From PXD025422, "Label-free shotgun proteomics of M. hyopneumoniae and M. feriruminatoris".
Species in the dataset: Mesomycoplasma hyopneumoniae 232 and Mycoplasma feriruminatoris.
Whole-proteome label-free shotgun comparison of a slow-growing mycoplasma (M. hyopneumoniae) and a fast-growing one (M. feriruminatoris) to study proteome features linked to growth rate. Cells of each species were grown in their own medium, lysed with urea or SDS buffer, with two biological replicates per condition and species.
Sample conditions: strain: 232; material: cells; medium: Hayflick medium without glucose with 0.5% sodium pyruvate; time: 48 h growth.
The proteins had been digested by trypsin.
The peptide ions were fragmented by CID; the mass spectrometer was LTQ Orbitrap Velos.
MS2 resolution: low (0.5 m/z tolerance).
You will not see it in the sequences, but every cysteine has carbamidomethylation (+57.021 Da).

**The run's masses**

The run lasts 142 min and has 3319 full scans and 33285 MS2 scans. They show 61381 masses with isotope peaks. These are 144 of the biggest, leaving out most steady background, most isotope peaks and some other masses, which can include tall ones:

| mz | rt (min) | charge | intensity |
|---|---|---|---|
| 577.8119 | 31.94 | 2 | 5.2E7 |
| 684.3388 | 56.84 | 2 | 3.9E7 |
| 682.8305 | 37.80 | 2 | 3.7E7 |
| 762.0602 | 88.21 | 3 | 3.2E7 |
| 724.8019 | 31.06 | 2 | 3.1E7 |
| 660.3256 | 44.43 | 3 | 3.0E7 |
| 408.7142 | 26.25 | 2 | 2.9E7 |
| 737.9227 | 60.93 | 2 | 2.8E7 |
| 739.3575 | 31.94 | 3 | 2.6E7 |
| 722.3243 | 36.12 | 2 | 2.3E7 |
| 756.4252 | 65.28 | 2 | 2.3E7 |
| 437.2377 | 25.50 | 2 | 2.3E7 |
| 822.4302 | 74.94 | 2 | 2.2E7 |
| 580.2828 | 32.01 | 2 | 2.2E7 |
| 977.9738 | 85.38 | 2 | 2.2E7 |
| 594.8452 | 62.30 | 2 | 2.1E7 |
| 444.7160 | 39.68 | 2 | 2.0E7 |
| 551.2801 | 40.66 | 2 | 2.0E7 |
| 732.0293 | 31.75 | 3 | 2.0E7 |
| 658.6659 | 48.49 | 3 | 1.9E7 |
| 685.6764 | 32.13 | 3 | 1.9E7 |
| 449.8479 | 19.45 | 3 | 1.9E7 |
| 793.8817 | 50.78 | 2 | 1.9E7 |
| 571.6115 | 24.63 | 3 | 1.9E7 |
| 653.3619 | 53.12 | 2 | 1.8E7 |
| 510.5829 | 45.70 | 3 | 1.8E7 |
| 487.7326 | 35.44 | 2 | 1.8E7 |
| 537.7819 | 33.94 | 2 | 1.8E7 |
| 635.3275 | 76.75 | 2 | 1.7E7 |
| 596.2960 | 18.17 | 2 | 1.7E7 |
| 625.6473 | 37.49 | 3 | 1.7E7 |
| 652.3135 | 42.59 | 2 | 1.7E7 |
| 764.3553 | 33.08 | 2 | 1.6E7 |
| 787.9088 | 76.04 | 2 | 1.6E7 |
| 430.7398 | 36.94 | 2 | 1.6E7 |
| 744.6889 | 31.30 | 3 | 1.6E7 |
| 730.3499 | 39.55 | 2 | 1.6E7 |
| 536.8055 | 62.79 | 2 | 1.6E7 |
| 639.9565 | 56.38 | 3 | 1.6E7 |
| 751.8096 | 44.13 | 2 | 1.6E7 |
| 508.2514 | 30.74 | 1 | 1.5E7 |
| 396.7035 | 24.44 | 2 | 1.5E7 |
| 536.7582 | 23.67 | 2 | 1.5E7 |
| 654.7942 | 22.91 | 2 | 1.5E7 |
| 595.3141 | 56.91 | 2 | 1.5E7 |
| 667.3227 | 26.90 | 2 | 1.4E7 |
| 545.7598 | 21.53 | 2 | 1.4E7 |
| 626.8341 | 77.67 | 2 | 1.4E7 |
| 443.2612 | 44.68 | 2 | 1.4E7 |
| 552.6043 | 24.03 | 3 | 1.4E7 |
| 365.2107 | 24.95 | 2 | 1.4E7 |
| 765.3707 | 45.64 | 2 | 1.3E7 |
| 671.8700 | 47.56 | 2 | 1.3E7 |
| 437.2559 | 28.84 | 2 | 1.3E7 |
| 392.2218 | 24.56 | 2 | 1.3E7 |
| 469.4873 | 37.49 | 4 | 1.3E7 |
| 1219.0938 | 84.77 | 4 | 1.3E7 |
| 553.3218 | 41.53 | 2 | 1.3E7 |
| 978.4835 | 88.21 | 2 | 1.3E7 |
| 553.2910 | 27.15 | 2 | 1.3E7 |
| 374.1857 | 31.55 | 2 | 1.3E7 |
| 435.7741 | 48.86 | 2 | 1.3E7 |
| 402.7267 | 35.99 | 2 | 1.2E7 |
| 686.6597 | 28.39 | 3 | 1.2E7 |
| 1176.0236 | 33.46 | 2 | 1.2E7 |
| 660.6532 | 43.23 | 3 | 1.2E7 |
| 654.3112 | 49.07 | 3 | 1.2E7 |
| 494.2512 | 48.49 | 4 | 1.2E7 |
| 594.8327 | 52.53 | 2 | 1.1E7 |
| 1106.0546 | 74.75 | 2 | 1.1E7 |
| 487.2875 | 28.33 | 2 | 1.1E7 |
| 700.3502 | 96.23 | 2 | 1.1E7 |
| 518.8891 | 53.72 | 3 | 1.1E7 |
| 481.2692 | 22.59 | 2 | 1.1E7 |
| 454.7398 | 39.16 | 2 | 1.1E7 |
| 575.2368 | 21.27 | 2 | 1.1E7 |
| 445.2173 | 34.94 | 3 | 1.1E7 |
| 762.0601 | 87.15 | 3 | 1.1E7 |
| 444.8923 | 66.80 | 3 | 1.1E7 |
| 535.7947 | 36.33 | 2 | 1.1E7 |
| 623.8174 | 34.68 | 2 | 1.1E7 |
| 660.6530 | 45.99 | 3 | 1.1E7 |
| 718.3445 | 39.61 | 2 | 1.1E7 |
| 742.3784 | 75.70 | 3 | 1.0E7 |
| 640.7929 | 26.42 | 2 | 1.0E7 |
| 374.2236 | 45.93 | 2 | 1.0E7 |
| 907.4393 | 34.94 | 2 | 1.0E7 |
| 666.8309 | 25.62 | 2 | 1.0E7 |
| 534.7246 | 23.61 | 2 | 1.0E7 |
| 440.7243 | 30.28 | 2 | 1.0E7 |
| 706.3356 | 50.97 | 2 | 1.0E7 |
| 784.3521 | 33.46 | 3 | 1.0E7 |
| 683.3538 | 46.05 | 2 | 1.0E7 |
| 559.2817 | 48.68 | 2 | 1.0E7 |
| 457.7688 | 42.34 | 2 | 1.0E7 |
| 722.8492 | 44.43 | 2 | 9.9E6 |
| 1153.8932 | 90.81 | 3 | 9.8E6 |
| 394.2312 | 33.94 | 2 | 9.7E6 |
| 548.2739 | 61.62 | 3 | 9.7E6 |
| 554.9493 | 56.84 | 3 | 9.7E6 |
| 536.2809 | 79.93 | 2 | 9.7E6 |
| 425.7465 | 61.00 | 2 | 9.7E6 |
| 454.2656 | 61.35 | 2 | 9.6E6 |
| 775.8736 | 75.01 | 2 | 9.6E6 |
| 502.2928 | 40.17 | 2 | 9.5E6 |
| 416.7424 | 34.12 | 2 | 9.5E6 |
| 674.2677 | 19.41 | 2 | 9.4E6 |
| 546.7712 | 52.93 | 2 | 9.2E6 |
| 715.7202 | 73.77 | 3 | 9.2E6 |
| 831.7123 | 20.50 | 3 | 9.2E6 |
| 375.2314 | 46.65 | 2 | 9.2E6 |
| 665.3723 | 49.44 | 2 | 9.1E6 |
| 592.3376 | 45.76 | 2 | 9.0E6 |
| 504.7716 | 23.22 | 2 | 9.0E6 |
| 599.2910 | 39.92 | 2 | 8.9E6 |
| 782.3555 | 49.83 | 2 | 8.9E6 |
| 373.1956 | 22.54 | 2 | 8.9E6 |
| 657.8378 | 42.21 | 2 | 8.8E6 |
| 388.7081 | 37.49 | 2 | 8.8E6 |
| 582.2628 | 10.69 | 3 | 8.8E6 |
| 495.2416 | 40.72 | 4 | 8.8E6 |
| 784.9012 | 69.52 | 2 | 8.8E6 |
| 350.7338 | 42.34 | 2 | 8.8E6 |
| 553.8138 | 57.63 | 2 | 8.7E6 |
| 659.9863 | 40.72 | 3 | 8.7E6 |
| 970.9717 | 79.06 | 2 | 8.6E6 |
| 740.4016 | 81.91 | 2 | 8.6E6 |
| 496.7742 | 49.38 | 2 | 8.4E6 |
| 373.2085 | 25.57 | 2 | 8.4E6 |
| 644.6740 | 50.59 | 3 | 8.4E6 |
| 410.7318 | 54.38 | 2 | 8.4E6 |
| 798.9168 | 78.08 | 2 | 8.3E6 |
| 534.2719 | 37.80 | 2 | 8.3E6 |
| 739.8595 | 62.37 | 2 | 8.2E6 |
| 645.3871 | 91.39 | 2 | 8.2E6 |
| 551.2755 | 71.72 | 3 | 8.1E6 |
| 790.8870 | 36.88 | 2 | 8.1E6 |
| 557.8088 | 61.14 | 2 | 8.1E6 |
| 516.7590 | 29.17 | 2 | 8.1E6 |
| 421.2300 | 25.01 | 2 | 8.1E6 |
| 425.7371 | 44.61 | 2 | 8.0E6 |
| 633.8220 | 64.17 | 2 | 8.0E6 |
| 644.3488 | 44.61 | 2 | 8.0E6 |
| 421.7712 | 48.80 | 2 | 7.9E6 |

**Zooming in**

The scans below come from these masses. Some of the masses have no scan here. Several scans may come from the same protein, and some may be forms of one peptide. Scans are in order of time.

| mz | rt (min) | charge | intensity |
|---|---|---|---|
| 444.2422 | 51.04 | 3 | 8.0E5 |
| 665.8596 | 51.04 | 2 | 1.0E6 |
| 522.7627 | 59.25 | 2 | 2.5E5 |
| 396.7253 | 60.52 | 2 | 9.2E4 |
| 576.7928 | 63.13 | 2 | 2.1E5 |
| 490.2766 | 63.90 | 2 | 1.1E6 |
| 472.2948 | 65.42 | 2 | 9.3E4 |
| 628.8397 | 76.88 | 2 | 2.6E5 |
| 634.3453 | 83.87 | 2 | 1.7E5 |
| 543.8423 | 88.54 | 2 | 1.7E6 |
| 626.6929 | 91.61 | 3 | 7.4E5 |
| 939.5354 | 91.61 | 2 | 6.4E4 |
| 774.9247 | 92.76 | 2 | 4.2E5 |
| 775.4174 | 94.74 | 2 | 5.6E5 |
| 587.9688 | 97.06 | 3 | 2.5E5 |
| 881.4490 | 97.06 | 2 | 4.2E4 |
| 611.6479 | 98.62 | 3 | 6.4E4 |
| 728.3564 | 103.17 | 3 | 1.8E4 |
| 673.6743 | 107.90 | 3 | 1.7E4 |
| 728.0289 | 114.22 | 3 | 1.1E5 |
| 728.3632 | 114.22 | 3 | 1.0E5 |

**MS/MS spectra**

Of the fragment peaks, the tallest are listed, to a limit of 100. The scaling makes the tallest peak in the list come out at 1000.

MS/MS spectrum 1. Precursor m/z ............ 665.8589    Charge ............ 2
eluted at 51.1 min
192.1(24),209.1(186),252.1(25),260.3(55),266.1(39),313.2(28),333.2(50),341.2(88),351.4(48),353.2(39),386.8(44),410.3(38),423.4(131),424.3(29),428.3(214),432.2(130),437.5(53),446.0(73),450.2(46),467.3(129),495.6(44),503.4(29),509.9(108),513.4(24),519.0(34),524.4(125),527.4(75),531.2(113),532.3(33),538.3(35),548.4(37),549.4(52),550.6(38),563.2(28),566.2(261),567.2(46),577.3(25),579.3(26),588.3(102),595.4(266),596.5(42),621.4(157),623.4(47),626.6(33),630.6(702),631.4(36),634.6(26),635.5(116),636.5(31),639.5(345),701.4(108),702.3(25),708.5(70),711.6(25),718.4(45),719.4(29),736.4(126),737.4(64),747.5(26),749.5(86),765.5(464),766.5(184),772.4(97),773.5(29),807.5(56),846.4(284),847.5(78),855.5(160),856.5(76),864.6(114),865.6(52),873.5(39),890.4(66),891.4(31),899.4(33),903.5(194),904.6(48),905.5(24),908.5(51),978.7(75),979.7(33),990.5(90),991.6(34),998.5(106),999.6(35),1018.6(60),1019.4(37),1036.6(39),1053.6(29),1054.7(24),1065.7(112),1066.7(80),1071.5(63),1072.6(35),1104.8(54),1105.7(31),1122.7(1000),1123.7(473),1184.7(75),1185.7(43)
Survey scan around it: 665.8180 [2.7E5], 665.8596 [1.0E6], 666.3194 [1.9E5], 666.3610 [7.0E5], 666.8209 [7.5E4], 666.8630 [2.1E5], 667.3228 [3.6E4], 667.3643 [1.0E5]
Marked peaks: 260.3 y2, 423.4 y3, 524.4 y4, 595.4 y5, 708.5 y6, 765.5 y7, 864.6 y8, 978.7 y9, 1065.7 y10, 1122.7 y11, 630.6 y12++, 209.1 b2, 266.1 b3, 353.2 b4, 467.3 b5, 623.4 b7, 736.4 b8, 807.5 b9, 908.5 b10, 1071.5 b11, 1184.7 b12, 747.5 y7-H2O, 1104.8 y11-H2O, 621.4 y12-H2O++, 450.2 b5-NH3, 548.4 b6-H2O, 549.4 b6-NH3, 718.4 b8-H2O, 890.4 b10-H2O, 1053.6 b11-H2O, 538.3 a6, 424.3 y3 isotope, 596.5 y5 isotope, 737.4 b8 isotope, 766.5 y7 isotope, 865.6 y8 isotope, 979.7 y9 isotope, 1054.7 b11-H2O isotope, 1066.7 y10 isotope, 1072.6 b11 isotope, 1105.7 y11-H2O isotope, 1123.7 y11 isotope, 1185.7 b12 isotope
Peptide: AHGSNVGIATYIK - 0.99
Source protein: Phosphoglycerate kinase (pgk, Q7WZ28, Mesomycoplasma hyopneumoniae)

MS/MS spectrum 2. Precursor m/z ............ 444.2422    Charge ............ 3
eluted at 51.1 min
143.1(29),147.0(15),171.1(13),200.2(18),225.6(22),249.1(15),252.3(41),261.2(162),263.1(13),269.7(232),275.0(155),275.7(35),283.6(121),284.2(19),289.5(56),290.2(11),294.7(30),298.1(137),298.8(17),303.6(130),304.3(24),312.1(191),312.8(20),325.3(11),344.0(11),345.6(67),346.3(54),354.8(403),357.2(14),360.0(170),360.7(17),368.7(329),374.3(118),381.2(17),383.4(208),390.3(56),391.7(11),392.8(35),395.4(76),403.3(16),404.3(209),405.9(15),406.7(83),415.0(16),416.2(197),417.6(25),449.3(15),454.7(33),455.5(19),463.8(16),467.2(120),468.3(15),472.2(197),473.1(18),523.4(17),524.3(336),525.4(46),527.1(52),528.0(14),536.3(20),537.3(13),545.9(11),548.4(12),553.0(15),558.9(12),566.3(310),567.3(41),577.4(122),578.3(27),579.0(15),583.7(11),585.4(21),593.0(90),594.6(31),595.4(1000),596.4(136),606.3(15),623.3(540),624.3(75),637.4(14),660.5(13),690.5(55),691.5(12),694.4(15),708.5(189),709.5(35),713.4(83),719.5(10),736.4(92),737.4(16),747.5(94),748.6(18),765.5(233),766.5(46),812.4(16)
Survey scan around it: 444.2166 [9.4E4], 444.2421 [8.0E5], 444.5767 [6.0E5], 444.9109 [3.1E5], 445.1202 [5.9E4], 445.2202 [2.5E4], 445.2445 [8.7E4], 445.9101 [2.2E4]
The same neutral mass as scan 1, at another charge and at about the same time. Recurring here: that scan's b5, b7, b8, y4, y5, y6 and y7.
Marked peaks: 524.3 y4, 595.4 y5, 708.5 y6, 354.8 y6++, 765.5 y7, 383.4 y7++, 467.2 b5, 566.3 b6, 283.6 b6++, 623.3 b7, 312.1 b7++, 736.4 b8, 368.7 b8++, 404.3 b9++, 454.7 b10++, 593.0 b12++, 577.4 y5-H2O, 690.5 y6-H2O, 747.5 y7-H2O, 374.3 y7-H2O++, 360.0 b8-H2O++, 468.3 b5 isotope, 525.4 y4 isotope, 567.3 b6 isotope, 596.4 y5 isotope, 624.3 b7 isotope, 691.5 y6-H2O isotope, 709.5 y6 isotope, 737.4 b8 isotope, 748.6 y7-H2O isotope, 766.5 y7 isotope
Peptide: AHGSNVGIATYIK - 0.99
Source protein: Phosphoglycerate kinase (pgk, Q7WZ28, Mesomycoplasma hyopneumoniae)

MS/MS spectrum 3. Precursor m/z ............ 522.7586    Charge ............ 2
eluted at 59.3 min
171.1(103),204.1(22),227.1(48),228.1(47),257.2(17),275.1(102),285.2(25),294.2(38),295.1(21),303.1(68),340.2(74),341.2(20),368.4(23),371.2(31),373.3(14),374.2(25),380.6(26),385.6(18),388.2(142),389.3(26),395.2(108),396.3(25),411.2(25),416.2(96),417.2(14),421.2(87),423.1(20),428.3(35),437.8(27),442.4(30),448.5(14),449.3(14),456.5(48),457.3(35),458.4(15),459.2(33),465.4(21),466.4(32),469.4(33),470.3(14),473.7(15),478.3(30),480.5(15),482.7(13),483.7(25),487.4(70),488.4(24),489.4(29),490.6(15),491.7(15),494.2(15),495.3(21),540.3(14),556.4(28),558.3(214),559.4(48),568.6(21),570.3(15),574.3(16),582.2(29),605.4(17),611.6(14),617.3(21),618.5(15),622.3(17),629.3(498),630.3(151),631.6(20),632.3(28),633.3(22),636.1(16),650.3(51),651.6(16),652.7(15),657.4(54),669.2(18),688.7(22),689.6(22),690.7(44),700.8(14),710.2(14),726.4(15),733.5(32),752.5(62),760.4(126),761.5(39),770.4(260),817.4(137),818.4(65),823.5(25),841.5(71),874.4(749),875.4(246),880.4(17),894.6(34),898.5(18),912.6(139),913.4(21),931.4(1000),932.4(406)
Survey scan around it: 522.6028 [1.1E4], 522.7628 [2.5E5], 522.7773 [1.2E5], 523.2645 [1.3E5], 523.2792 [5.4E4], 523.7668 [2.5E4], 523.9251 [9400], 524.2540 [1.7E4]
Marked peaks: 294.2 y2, 395.2 y3, 558.3 y4, 629.3 y5, 760.4 y6, 817.4 y7, 874.4 y8, 931.4 y9, 171.1 b2, 285.2 b4, 416.2 b5, 487.4 b6, 650.3 b7, 632.3 b7-H2O, 388.2 a5, 459.2 a6, 396.3 y3 isotope, 417.2 b5 isotope, 488.4 b6 isotope, 559.4 y4 isotope, 630.3 y5 isotope, 761.5 y6 isotope, 818.4 y7 isotope, 875.4 y8 isotope, 932.4 y9 isotope
Peptide: IGGGMAYTFK - 0.90
Source protein: Phosphoglycerate kinase (pgk, Q7WZ28, Mesomycoplasma hyopneumoniae)

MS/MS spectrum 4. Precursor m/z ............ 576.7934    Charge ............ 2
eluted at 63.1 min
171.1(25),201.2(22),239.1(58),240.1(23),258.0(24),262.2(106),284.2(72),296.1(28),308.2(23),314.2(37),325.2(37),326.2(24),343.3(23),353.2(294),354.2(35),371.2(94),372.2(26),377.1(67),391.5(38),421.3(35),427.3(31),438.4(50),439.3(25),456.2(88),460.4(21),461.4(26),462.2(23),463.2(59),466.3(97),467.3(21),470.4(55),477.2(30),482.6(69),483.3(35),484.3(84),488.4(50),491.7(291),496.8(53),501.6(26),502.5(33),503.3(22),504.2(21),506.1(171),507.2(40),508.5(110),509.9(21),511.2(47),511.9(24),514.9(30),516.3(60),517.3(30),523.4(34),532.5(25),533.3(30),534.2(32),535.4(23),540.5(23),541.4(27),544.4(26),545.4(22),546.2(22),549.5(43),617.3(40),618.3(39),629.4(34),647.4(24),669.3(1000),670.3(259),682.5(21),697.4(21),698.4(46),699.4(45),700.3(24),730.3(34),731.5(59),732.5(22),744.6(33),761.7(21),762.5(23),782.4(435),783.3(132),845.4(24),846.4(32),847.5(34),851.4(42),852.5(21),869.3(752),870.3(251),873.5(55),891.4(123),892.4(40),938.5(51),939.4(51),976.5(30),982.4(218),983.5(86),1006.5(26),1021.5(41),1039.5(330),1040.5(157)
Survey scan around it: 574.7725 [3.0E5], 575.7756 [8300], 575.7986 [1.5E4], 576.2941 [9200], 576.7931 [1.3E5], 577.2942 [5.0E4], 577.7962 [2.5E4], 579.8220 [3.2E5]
Marked peaks: 262.2 y2, 377.1 y3, 506.1 y4, 669.3 y5, 782.4 y6, 869.3 y7, 982.4 y8, 491.7 y8++, 1039.5 y9, 171.1 b2, 284.2 b3, 371.2 b4, 484.3 b5, 647.4 b6, 891.4 b8, 851.4 y7-H2O, 353.2 b4-H2O, 466.3 b5-H2O, 629.4 b6-H2O, 873.5 b8-H2O, 343.3 a4, 354.2 b4-H2O isotope, 372.2 b4 isotope, 467.3 b5-H2O isotope, 507.2 y4 isotope, 670.3 y5 isotope, 783.3 y6 isotope, 852.5 y7-H2O isotope, 870.3 y7 isotope, 892.4 b8 isotope, 983.5 y8 isotope, 1040.5 y9 isotope
Peptide: IGLSIYEDDK - 0.99
Source protein: Phosphoglycerate kinase (pgk, Q7WZ28, Mesomycoplasma hyopneumoniae)

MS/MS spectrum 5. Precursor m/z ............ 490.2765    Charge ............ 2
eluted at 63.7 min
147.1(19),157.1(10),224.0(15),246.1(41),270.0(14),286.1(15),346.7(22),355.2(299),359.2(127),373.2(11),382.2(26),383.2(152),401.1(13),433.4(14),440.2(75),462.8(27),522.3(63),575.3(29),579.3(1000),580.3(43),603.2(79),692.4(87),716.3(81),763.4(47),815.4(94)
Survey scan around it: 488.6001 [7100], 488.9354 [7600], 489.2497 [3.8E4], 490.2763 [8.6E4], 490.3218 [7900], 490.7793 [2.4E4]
Marked peaks: 147.1 y1, 246.1 y2, 359.2 y3, 522.3 y4, 579.3 y5, 692.4 y6, 346.7 y6++, 763.4 y7, 382.2 y7++, 401.1 b4, 383.2 b4-H2O, 440.2 b5-H2O, 603.2 b6-H2O, 716.3 b7-H2O, 815.4 b8-H2O, 580.3 y5 isotope
Peptide: ESAIGYLVK - 0.99
Source protein: Phosphoglycerate kinase (pgk, Q7WZ28, Mesomycoplasma hyopneumoniae)

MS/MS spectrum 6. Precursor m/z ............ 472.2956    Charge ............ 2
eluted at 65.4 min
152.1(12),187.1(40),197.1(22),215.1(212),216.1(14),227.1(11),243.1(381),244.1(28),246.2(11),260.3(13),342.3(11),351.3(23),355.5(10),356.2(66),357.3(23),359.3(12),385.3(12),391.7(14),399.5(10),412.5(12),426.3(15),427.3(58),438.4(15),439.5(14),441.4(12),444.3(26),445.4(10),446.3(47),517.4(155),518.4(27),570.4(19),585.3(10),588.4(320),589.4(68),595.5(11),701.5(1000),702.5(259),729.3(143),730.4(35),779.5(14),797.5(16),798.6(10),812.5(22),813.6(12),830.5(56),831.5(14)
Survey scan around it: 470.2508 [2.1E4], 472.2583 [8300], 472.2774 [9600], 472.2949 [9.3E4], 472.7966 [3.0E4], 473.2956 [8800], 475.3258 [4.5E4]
Marked peaks: 446.3 y4, 517.4 y5, 588.4 y6, 701.5 y7, 351.3 y7++, 830.5 y8, 243.1 b2, 356.2 b3, 427.3 b4, 812.5 y8-H2O, 215.1 a2, 357.3 b3 isotope, 518.4 y5 isotope, 589.4 y6 isotope, 702.5 y7 isotope, 813.6 y8-H2O isotope, 831.5 y8 isotope
Peptide: LELAASLVK - 0.99
Source protein: Phosphoglycerate kinase (pgk, Q7WZ28, Mesomycoplasma hyopneumoniae)

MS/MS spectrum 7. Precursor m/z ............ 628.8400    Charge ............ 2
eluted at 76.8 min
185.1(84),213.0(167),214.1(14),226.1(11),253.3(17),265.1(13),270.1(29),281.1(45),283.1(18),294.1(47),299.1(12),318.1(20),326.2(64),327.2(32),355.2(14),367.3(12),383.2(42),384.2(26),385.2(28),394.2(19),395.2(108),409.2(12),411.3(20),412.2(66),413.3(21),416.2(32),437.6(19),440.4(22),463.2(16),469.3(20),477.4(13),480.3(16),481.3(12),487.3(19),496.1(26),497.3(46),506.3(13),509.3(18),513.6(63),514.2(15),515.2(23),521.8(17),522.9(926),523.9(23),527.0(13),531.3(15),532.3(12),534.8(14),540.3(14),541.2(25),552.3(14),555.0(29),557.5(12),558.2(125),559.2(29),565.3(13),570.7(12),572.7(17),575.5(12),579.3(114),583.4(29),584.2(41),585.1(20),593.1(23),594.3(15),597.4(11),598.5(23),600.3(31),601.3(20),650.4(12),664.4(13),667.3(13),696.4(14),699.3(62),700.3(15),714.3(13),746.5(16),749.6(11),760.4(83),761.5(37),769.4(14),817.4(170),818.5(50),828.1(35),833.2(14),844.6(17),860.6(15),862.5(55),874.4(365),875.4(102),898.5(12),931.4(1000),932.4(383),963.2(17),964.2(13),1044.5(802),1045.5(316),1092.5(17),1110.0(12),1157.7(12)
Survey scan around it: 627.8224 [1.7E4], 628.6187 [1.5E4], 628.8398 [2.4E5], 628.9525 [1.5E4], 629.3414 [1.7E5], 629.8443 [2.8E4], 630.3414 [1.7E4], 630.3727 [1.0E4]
Compared with scan 3, this peptide measures about 212.16 Da heavier. Recurring here: that scan's y2, y3, y4, y6, y7, y8 and y9. Moved by the same mass: that scan's b2 to 383.2 (b4 here), b4 to 497.3 (b6 here), b6 to 699.3 (b8 here), b7 to 862.5 (b9 here).
Marked peaks: 294.1 y2, 395.2 y3, 558.2 y4, 760.4 y6, 817.4 y7, 874.4 y8, 931.4 y9, 1044.5 y10, 522.9 y10++, 579.3 y11++, 213.0 b2, 326.2 b3, 383.2 b4, 497.3 b6, 699.3 b8, 862.5 b9, 541.2 y4-NH3, 185.1 a2, 412.2 a5, 600.3 a7, 559.2 y4 isotope, 700.3 b8 isotope, 761.5 y6 isotope, 818.5 y7 isotope, 875.4 y8 isotope, 932.4 y9 isotope, 1045.5 y10 isotope
Peptide: VLIGGGMAYTFK - 0.99
Source protein: Phosphoglycerate kinase (pgk, Q7WZ28, Mesomycoplasma hyopneumoniae)

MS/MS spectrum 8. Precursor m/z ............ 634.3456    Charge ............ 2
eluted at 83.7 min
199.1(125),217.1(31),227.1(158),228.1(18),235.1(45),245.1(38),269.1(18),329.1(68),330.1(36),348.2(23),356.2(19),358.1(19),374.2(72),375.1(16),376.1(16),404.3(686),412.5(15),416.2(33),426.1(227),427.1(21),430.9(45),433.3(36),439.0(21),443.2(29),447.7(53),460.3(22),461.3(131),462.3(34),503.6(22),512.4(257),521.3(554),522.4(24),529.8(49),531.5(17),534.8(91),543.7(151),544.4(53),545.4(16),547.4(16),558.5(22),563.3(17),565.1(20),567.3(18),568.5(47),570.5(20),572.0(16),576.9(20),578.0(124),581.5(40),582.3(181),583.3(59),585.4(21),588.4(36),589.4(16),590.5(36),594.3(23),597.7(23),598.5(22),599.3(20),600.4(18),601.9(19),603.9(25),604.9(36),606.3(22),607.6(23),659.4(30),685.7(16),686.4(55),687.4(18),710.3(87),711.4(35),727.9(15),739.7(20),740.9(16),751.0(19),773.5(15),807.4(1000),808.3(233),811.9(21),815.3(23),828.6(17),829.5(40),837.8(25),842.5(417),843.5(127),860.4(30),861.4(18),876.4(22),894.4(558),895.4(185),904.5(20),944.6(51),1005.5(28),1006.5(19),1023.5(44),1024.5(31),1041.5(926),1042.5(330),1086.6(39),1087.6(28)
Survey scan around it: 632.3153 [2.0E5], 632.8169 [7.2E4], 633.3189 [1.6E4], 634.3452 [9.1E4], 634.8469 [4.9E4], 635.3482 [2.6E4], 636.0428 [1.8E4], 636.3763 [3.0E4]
Marked peaks: 329.1 y2, 426.1 y3, 582.3 y4, 710.3 y5, 807.4 y6, 404.3 y6++, 894.4 y7, 1041.5 y8, 521.3 y8++, 578.0 y9++, 227.1 b2, 374.2 b3, 461.3 b4, 686.4 b6, 842.5 b7, 1086.6 b9, 543.7 b9++, 876.4 y7-H2O, 1023.5 y8-H2O, 512.4 y8-H2O++, 443.2 b4-H2O, 534.8 b9-H2O++, 199.1 a2, 433.3 a4, 375.1 b3 isotope, 427.1 y3 isotope, 462.3 b4 isotope, 583.3 y4 isotope, 687.4 b6 isotope, 711.4 y5 isotope, 808.3 y6 isotope, 843.5 b7 isotope, 895.4 y7 isotope, 1042.5 y8 isotope, 1087.6 b9 isotope
Peptide: LIFSPQRPFY - 0.99
Source protein: Phosphoglycerate kinase (pgk, Q7WZ28, Mesomycoplasma hyopneumoniae)

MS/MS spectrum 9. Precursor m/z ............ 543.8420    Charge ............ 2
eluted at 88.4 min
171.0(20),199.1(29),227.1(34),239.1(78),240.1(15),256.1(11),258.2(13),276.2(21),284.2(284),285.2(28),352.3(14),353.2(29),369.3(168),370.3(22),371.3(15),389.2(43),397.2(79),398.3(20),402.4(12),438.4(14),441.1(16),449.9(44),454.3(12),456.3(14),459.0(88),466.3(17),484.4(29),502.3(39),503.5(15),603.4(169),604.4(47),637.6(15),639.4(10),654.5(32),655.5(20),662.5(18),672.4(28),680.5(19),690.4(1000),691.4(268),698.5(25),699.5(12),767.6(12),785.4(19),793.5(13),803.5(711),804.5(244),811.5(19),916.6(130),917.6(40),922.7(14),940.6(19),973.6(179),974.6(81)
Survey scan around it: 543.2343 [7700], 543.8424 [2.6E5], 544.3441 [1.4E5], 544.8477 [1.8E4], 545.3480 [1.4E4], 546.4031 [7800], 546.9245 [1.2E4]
Marked peaks: 276.2 y2, 389.2 y3, 502.3 y4, 603.4 y5, 690.4 y6, 803.5 y7, 916.6 y8, 459.0 y8++, 973.6 y9, 284.2 b3, 397.2 b4, 698.5 b7, 940.6 b9, 672.4 y6-H2O, 449.9 y8-H2O++, 369.3 a4, 398.3 b4 isotope, 503.5 y4 isotope, 604.4 y5 isotope, 691.4 y6 isotope, 699.5 b7 isotope, 804.5 y7 isotope, 917.6 y8 isotope, 974.6 y9 isotope
Peptide: IGIISTLLEK - 0.99
Source protein: Phosphoglycerate kinase (pgk, Q7WZ28, Mesomycoplasma hyopneumoniae)

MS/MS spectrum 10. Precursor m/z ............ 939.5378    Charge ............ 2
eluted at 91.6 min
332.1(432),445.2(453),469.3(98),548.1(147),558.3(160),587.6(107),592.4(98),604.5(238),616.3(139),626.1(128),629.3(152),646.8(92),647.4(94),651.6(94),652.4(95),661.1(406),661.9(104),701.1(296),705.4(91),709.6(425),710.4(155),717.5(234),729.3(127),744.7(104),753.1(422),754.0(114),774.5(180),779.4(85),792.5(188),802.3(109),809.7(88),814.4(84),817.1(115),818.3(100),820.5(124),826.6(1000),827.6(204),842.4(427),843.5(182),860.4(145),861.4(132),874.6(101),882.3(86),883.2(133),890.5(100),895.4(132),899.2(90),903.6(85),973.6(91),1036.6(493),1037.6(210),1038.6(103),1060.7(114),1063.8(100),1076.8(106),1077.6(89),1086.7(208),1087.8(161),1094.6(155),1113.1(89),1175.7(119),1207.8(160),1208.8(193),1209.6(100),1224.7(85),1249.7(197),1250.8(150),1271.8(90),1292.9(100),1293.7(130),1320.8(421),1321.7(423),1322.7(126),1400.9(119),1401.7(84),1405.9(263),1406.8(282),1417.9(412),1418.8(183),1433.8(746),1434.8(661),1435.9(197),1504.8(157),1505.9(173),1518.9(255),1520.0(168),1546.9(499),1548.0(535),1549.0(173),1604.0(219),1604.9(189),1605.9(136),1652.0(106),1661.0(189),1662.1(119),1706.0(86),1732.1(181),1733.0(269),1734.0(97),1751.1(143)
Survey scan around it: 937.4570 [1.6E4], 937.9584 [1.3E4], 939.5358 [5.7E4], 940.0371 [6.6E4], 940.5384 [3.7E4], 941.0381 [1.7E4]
Compared with scan 8, the neutral mass is about 610.38 Da heavier. The peaks in common include scan 8's b7 and b9. Shifted by that mass, divided by the ion's charge: scan 8's y3 to 1036.6 (y10 here), y5 to 1320.8 (y12 here), y6 to 1417.9 (y13 here), y6++ to 709.6 (y13++ here), y7 to 1504.8 (y14 here).
Marked peaks: 332.1 y4, 445.2 y5, 629.3 y7, 792.5 y8, 1036.6 y10, 1320.8 y12, 1417.9 y13, 709.6 y13++, 1504.8 y14, 753.1 y14++, 1652.0 y15, 826.6 y15++, 883.2 y16++, 842.4 b7, 1086.7 b9, 1249.7 b10, 1433.8 b12, 1546.9 b13, 1604.0 b14, 1661.0 b15, 1732.1 b16, 814.4 a7, 558.3 b5 or y6, 661.1 y12++ or b11++, 843.5 b7 isotope, 1037.6 y10 isotope, 1087.8 b9 isotope, 1250.8 b10 isotope, 1321.7 y12 isotope, 1418.8 y13 isotope, 1434.8 b12 isotope, 1505.9 y14 isotope, 1548.0 b13 isotope, 1604.9 b14 isotope, 1662.1 b15 isotope
Peptide: LIFSPQRPFYAIIGGAK - 0.99
Source protein: Phosphoglycerate kinase (pgk, Q7WZ28, Mesomycoplasma hyopneumoniae)

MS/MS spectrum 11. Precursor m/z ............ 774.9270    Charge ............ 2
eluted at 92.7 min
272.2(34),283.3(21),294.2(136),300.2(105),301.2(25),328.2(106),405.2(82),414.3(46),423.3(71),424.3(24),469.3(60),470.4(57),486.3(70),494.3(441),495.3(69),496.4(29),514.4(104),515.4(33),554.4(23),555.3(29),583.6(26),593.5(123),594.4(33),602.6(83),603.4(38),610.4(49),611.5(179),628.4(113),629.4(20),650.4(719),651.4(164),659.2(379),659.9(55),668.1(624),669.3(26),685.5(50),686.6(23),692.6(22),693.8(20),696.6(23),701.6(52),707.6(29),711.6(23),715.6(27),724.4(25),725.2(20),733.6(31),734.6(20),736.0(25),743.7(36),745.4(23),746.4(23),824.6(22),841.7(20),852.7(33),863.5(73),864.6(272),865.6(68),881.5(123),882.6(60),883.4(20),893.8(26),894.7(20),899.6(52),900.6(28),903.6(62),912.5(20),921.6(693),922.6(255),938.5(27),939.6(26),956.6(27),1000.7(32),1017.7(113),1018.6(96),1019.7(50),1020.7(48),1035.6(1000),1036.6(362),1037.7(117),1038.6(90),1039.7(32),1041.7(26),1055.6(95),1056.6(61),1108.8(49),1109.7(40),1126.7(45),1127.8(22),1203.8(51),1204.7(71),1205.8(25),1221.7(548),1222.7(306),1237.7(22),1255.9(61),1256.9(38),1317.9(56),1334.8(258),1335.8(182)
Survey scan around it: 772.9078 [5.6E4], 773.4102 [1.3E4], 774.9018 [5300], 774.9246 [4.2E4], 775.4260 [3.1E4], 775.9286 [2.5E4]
Marked peaks: 294.2 y2, 423.3 y3, 494.3 y4, 593.5 y5, 650.4 y6, 864.6 y8, 921.6 y9, 1035.6 y10, 1221.7 y11, 1334.8 y12, 668.1 y12++, 328.2 b3, 514.4 b4, 628.4 b5, 685.5 b6, 899.6 b8, 956.6 b9, 1055.6 b10, 1126.7 b11, 1255.9 b12, 405.2 y3-H2O, 745.4 y7-H2O, 903.6 y9-H2O, 1017.7 y10-H2O, 1204.7 y11-NH3, 610.4 b5-H2O, 881.5 b8-H2O, 938.5 b9-H2O, 1108.8 b11-H2O, 1237.7 b12-H2O, 300.2 a3, 486.3 a4, 611.5 y11++ or b5-NH3, 424.3 y3 isotope, 495.3 y4 isotope, 515.4 b4 isotope, 594.4 y5 isotope, 629.4 b5 isotope, 651.4 y6 isotope, 686.6 b6 isotope, 865.6 y8 isotope, 900.6 b8 isotope, 922.6 y9 isotope, 1036.6 y10 isotope, 1056.6 b10 isotope, 1127.8 b11 isotope, 1205.8 y11-NH3 isotope, 1222.7 y11 isotope, 1256.9 b12 isotope, 1335.8 y12 isotope
Peptide: TILWNGTLGVAEFK - 0.99
Source protein: Phosphoglycerate kinase (pgk, Q7WZ28, Mesomycoplasma hyopneumoniae)

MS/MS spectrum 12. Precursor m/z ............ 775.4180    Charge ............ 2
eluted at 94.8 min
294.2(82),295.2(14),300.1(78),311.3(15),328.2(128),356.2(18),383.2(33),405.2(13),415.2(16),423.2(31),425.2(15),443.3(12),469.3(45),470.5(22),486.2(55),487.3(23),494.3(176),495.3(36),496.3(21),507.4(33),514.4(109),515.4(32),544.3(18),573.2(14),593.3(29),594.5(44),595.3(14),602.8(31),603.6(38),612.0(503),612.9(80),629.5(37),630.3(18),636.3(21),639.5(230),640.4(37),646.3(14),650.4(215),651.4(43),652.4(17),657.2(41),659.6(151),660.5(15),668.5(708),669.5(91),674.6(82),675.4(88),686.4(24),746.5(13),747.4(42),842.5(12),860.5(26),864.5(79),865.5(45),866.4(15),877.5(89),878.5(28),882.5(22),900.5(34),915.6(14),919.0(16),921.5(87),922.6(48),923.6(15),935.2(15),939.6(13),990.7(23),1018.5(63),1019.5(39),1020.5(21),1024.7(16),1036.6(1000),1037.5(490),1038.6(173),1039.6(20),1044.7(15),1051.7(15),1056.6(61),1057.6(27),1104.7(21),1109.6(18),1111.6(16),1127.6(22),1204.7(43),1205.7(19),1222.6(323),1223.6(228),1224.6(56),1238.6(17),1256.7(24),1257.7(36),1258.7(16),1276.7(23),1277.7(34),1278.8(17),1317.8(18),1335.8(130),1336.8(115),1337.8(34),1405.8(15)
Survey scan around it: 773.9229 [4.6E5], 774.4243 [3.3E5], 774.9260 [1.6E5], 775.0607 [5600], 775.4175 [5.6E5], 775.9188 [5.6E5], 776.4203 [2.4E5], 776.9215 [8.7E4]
Compared with scan 11, the neutral mass is about 0.98 Da heavier. Recurring here: that scan's y2, y3, y4, y5, y6, y8, y9 and y12++.
Marked peaks: 294.2 y2, 423.2 y3, 494.3 y4, 593.3 y5, 650.4 y6, 864.5 y8, 921.5 y9, 1036.6 y10, 1222.6 y11, 612.0 y11++, 1335.8 y12, 668.5 y12++, 328.2 b3, 514.4 b4, 629.5 b5, 686.4 b6, 900.5 b8, 1056.6 b10, 1127.6 b11, 1256.7 b12, 1018.5 y10-H2O, 1204.7 y11-H2O, 659.6 y12-H2O++, 882.5 b8-H2O, 486.2 a4, 495.3 y4 isotope, 515.4 b4 isotope, 630.3 b5 isotope, 651.4 y6 isotope, 865.5 y8 isotope, 922.6 y9 isotope, 1037.5 y10 isotope, 1057.6 b10 isotope, 1223.6 y11 isotope, 1336.8 y12 isotope
Peptide: TILWN[Deamidated]GTLGVAEFK - 0.98
Source protein: Phosphoglycerate kinase (pgk, Q7WZ28, Mesomycoplasma hyopneumoniae)

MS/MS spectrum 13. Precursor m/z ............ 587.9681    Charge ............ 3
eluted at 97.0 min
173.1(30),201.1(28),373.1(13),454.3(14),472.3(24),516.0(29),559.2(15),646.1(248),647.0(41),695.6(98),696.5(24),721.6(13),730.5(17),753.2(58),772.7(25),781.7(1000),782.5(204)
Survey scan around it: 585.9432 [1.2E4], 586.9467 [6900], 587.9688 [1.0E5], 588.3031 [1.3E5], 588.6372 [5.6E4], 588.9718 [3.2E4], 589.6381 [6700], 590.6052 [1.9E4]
Marked peaks: 730.5 y6, 516.0 y9++, 646.1 y11++, 695.6 y12++, 753.2 y13++, 781.7 y14++, 201.1 b2, 373.1 b4, 472.3 b5, 173.1 a2
Peptide: SLGDVFINDAFGTLHR - 0.90
Source protein: Phosphoglycerate kinase (pgk, Q7WZ28, Mesomycoplasma hyopneumoniae)

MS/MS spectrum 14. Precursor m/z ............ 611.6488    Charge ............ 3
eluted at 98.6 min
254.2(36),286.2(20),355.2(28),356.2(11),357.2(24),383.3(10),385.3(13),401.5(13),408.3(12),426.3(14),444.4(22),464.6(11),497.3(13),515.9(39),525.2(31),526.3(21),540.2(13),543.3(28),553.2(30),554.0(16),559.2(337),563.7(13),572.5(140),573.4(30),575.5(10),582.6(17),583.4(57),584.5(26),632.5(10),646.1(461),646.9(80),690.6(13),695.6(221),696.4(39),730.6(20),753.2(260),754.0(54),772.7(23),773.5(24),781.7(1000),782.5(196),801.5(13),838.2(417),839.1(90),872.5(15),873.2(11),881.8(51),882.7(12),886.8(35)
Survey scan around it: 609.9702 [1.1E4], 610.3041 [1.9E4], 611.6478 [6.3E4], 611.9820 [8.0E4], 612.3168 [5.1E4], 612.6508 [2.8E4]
Relative to scan 13, this peptide measures about 71.04 Da heavier. Shared peaks include scan 13's y9++, y11++, y12++, y13++ and y14++. Shifted by that mass: that scan's b4 to 444.4 (b5 here), b5 to 543.3 (b6 here).
Marked peaks: 583.4 y5, 515.9 y9++, 572.5 y10++, 646.1 y11++, 695.6 y12++, 753.2 y13++, 781.7 y14++, 838.2 y15++, 559.2 y15+++, 444.4 b5, 543.3 b6, 254.2 b3-H2O, 525.2 b6-H2O, 584.5 y5 isotope
Peptide: ASLGDVFINDAFGTLHR - 0.99
Source protein: Phosphoglycerate kinase (pgk, Q7WZ28, Mesomycoplasma hyopneumoniae)

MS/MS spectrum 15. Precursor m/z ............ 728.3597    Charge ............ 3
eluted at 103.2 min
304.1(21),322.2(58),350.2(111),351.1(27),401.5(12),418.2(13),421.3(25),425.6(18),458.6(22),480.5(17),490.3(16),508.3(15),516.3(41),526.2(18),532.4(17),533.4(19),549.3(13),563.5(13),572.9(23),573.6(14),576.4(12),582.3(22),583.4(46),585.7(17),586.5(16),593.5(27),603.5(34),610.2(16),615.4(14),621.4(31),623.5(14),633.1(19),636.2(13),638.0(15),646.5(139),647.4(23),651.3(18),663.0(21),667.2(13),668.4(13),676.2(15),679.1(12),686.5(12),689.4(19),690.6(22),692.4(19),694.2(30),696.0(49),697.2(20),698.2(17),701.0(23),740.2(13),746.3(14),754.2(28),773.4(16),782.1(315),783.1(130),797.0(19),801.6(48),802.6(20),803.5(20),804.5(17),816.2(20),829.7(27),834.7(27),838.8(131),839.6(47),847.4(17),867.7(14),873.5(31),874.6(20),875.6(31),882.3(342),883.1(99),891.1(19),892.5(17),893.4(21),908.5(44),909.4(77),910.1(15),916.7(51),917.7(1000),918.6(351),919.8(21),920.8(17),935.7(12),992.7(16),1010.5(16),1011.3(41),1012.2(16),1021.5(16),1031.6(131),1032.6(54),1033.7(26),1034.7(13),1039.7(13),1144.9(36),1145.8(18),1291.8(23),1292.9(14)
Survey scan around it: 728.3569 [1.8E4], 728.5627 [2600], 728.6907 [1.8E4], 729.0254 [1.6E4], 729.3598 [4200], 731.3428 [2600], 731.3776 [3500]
Compared with scan 14, this peptide measures about 350.13 Da heavier. The peaks in common include scan 14's y5, y10++, y11++, y12++ and y14++.
Marked peaks: 583.4 y5, 801.6 y7, 916.7 y8, 1031.6 y9, 572.9 y10++, 1291.8 y11, 646.5 y11++, 696.0 y12++, 782.1 y14++, 838.8 y15++, 882.3 y16++, 917.7 y17++, 350.2 b2, 421.3 b3, 621.4 b5, 603.5 b5-H2O, 322.2 a2, 351.1 b2 isotope, 802.6 y7 isotope, 1032.6 y9 isotope, 1292.9 y11 isotope
Peptide: YWASLGDVFIN[Deamidated]DAFGTLHR - 0.99
Source protein: Phosphoglycerate kinase (pgk, Q7WZ28, Mesomycoplasma hyopneumoniae)

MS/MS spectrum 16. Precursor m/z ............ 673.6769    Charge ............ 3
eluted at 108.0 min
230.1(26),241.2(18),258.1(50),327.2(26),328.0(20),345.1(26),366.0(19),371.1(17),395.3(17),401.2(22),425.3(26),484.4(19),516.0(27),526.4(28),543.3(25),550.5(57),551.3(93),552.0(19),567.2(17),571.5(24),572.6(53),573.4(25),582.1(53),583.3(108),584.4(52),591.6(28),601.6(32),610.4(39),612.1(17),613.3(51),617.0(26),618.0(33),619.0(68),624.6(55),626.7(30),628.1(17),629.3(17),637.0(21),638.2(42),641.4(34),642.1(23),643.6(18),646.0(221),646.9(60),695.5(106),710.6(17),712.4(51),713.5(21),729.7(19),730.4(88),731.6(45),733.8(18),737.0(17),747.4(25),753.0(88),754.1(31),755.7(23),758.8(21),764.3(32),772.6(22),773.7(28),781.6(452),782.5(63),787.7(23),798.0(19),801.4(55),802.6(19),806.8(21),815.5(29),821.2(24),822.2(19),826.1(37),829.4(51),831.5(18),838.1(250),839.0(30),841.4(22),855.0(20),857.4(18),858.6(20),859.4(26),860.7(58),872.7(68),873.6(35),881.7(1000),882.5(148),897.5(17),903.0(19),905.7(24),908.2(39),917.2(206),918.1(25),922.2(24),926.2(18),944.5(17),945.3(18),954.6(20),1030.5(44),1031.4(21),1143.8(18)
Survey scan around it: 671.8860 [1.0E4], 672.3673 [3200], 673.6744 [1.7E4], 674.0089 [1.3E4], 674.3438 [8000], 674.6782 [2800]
Compared with scan 14, this peptide measures about 186.08 Da heavier. Shared peaks include that scan's y5, y11++, y12++, y13++, y14++ and y15++.
Marked peaks: 425.3 y3, 526.4 y4, 583.3 y5, 730.4 y6, 801.4 y7, 1030.5 y9, 646.0 y11++, 695.5 y12++, 753.0 y13++, 781.6 y14++, 838.1 y15++, 881.7 y16++, 917.2 y17++, 258.1 b2, 345.1 b3, 327.2 b3-H2O, 584.4 y5 isotope, 802.6 y7 isotope, 1031.4 y9 isotope
Peptide: WASLGDVFINDAFGTLHR - 0.99
Source protein: Phosphoglycerate kinase (pgk, Q7WZ28, Mesomycoplasma hyopneumoniae)

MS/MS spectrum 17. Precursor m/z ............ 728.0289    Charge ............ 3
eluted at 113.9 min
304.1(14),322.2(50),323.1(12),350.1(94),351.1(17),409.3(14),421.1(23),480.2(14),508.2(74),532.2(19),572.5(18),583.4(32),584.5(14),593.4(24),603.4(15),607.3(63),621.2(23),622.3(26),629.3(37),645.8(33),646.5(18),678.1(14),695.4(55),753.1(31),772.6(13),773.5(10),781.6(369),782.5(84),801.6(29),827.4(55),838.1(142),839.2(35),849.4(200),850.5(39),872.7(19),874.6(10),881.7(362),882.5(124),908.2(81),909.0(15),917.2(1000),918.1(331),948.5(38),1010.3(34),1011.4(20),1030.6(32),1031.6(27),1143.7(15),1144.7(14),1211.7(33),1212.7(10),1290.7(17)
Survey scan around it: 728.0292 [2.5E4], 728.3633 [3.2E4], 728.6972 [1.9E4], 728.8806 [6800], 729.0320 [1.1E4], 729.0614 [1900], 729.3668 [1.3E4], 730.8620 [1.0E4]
Compared with scan 15, the neutral mass is about 0.99 Da lighter. Shared peaks include scan 15's b2, b3, b5, y5 and y7.
Marked peaks: 583.4 y5, 801.6 y7, 1030.6 y9, 1290.7 y11, 645.8 y11++, 695.4 y12++, 753.1 y13++, 781.6 y14++, 838.1 y15++, 881.7 y16++, 917.2 y17++, 1010.3 y18++, 350.1 b2, 421.1 b3, 508.2 b4, 621.2 b5, 908.2 y17-H2O++, 322.2 a2, 351.1 b2 isotope, 584.5 y5 isotope
Peptide: YWASLGDVFINDAFGTLHR - 0.99
Source protein: Phosphoglycerate kinase (pgk, Q7WZ28, Mesomycoplasma hyopneumoniae)

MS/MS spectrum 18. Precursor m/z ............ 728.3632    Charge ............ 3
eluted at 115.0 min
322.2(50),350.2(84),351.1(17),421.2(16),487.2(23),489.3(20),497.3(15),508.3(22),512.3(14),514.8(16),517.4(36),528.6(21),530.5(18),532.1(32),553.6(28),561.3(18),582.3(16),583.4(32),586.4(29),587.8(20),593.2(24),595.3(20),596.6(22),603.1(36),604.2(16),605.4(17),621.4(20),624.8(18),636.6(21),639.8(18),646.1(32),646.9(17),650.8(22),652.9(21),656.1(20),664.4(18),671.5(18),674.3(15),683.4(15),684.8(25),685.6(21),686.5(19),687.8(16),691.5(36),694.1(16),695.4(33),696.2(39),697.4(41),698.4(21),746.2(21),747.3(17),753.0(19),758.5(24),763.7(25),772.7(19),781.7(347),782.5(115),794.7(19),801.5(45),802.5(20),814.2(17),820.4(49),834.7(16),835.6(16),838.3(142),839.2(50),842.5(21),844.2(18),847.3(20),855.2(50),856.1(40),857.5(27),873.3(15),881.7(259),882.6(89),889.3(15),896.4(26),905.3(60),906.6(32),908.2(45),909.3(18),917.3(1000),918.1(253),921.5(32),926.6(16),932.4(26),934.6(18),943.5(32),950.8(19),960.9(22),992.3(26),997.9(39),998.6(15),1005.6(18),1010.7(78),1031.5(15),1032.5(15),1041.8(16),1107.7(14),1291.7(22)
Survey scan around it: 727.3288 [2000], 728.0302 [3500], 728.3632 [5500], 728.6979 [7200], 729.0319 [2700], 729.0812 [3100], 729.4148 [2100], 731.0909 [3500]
Marked peaks: 583.4 y5, 801.5 y7, 695.4 y12++, 781.7 y14++, 838.3 y15++, 881.7 y16++, 917.3 y17++, 350.2 b2, 621.4 b5, 322.2 a2, 351.1 b2 isotope, 802.5 y7 isotope
Peptide: YWASLGDVFINDAFGTLHR as its M+1 isotope - 0.70; or YWASLGDVFIN[Deamidated]DAFGTLHR - 0.25
Source protein: Phosphoglycerate kinase (pgk, Q7WZ28, Mesomycoplasma hyopneumoniae)

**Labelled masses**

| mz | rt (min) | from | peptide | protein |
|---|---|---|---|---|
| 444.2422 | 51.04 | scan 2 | AHGSNVGIATYIK | pgk |
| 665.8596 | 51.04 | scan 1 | AHGSNVGIATYIK | pgk |
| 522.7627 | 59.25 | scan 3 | IGGGMAYTFK | pgk |
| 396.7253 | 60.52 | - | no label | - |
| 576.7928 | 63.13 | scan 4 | IGLSIYEDDK | pgk |
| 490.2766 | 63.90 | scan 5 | ESAIGYLVK | pgk |
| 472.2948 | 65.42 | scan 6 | LELAASLVK | pgk |
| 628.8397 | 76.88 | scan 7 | VLIGGGMAYTFK | pgk |
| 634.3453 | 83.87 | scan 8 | LIFSPQRPFY | pgk |
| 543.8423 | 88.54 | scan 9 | IGIISTLLEK | pgk |
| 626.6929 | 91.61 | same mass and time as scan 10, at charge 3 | LIFSPQRPFYAIIGGAK | pgk |
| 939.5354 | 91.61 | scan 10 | LIFSPQRPFYAIIGGAK | pgk |
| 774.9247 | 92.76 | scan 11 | TILWNGTLGVAEFK | pgk |
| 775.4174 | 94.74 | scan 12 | TILWN[Deamidated]GTLGVAEFK | pgk |
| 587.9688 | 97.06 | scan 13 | SLGDVFINDAFGTLHR | pgk |
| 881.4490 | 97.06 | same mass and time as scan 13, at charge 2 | SLGDVFINDAFGTLHR | pgk |
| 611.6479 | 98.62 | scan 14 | ASLGDVFINDAFGTLHR | pgk |
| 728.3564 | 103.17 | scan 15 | YWASLGDVFIN[Deamidated]DAFGTLHR | pgk |
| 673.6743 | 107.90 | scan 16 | WASLGDVFINDAFGTLHR | pgk |
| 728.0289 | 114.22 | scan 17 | YWASLGDVFINDAFGTLHR | pgk |
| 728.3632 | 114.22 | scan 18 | YWASLGDVFINDAFGTLHR as its M+1 isotope (uncertain) | pgk |

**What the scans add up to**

- Scans 1, 2, 3, 4, 5, 6, 7, 8, 9, 10, 11, 12, 13, 14, 15, 16, 17 and 18: 14 peptides of Phosphoglycerate kinase (pgk, Q7WZ28, Mesomycoplasma hyopneumoniae). These scans cover residues 143-183, 192-208, 213-222, 226-237, 244-262 and 321-334 of its 404 residues.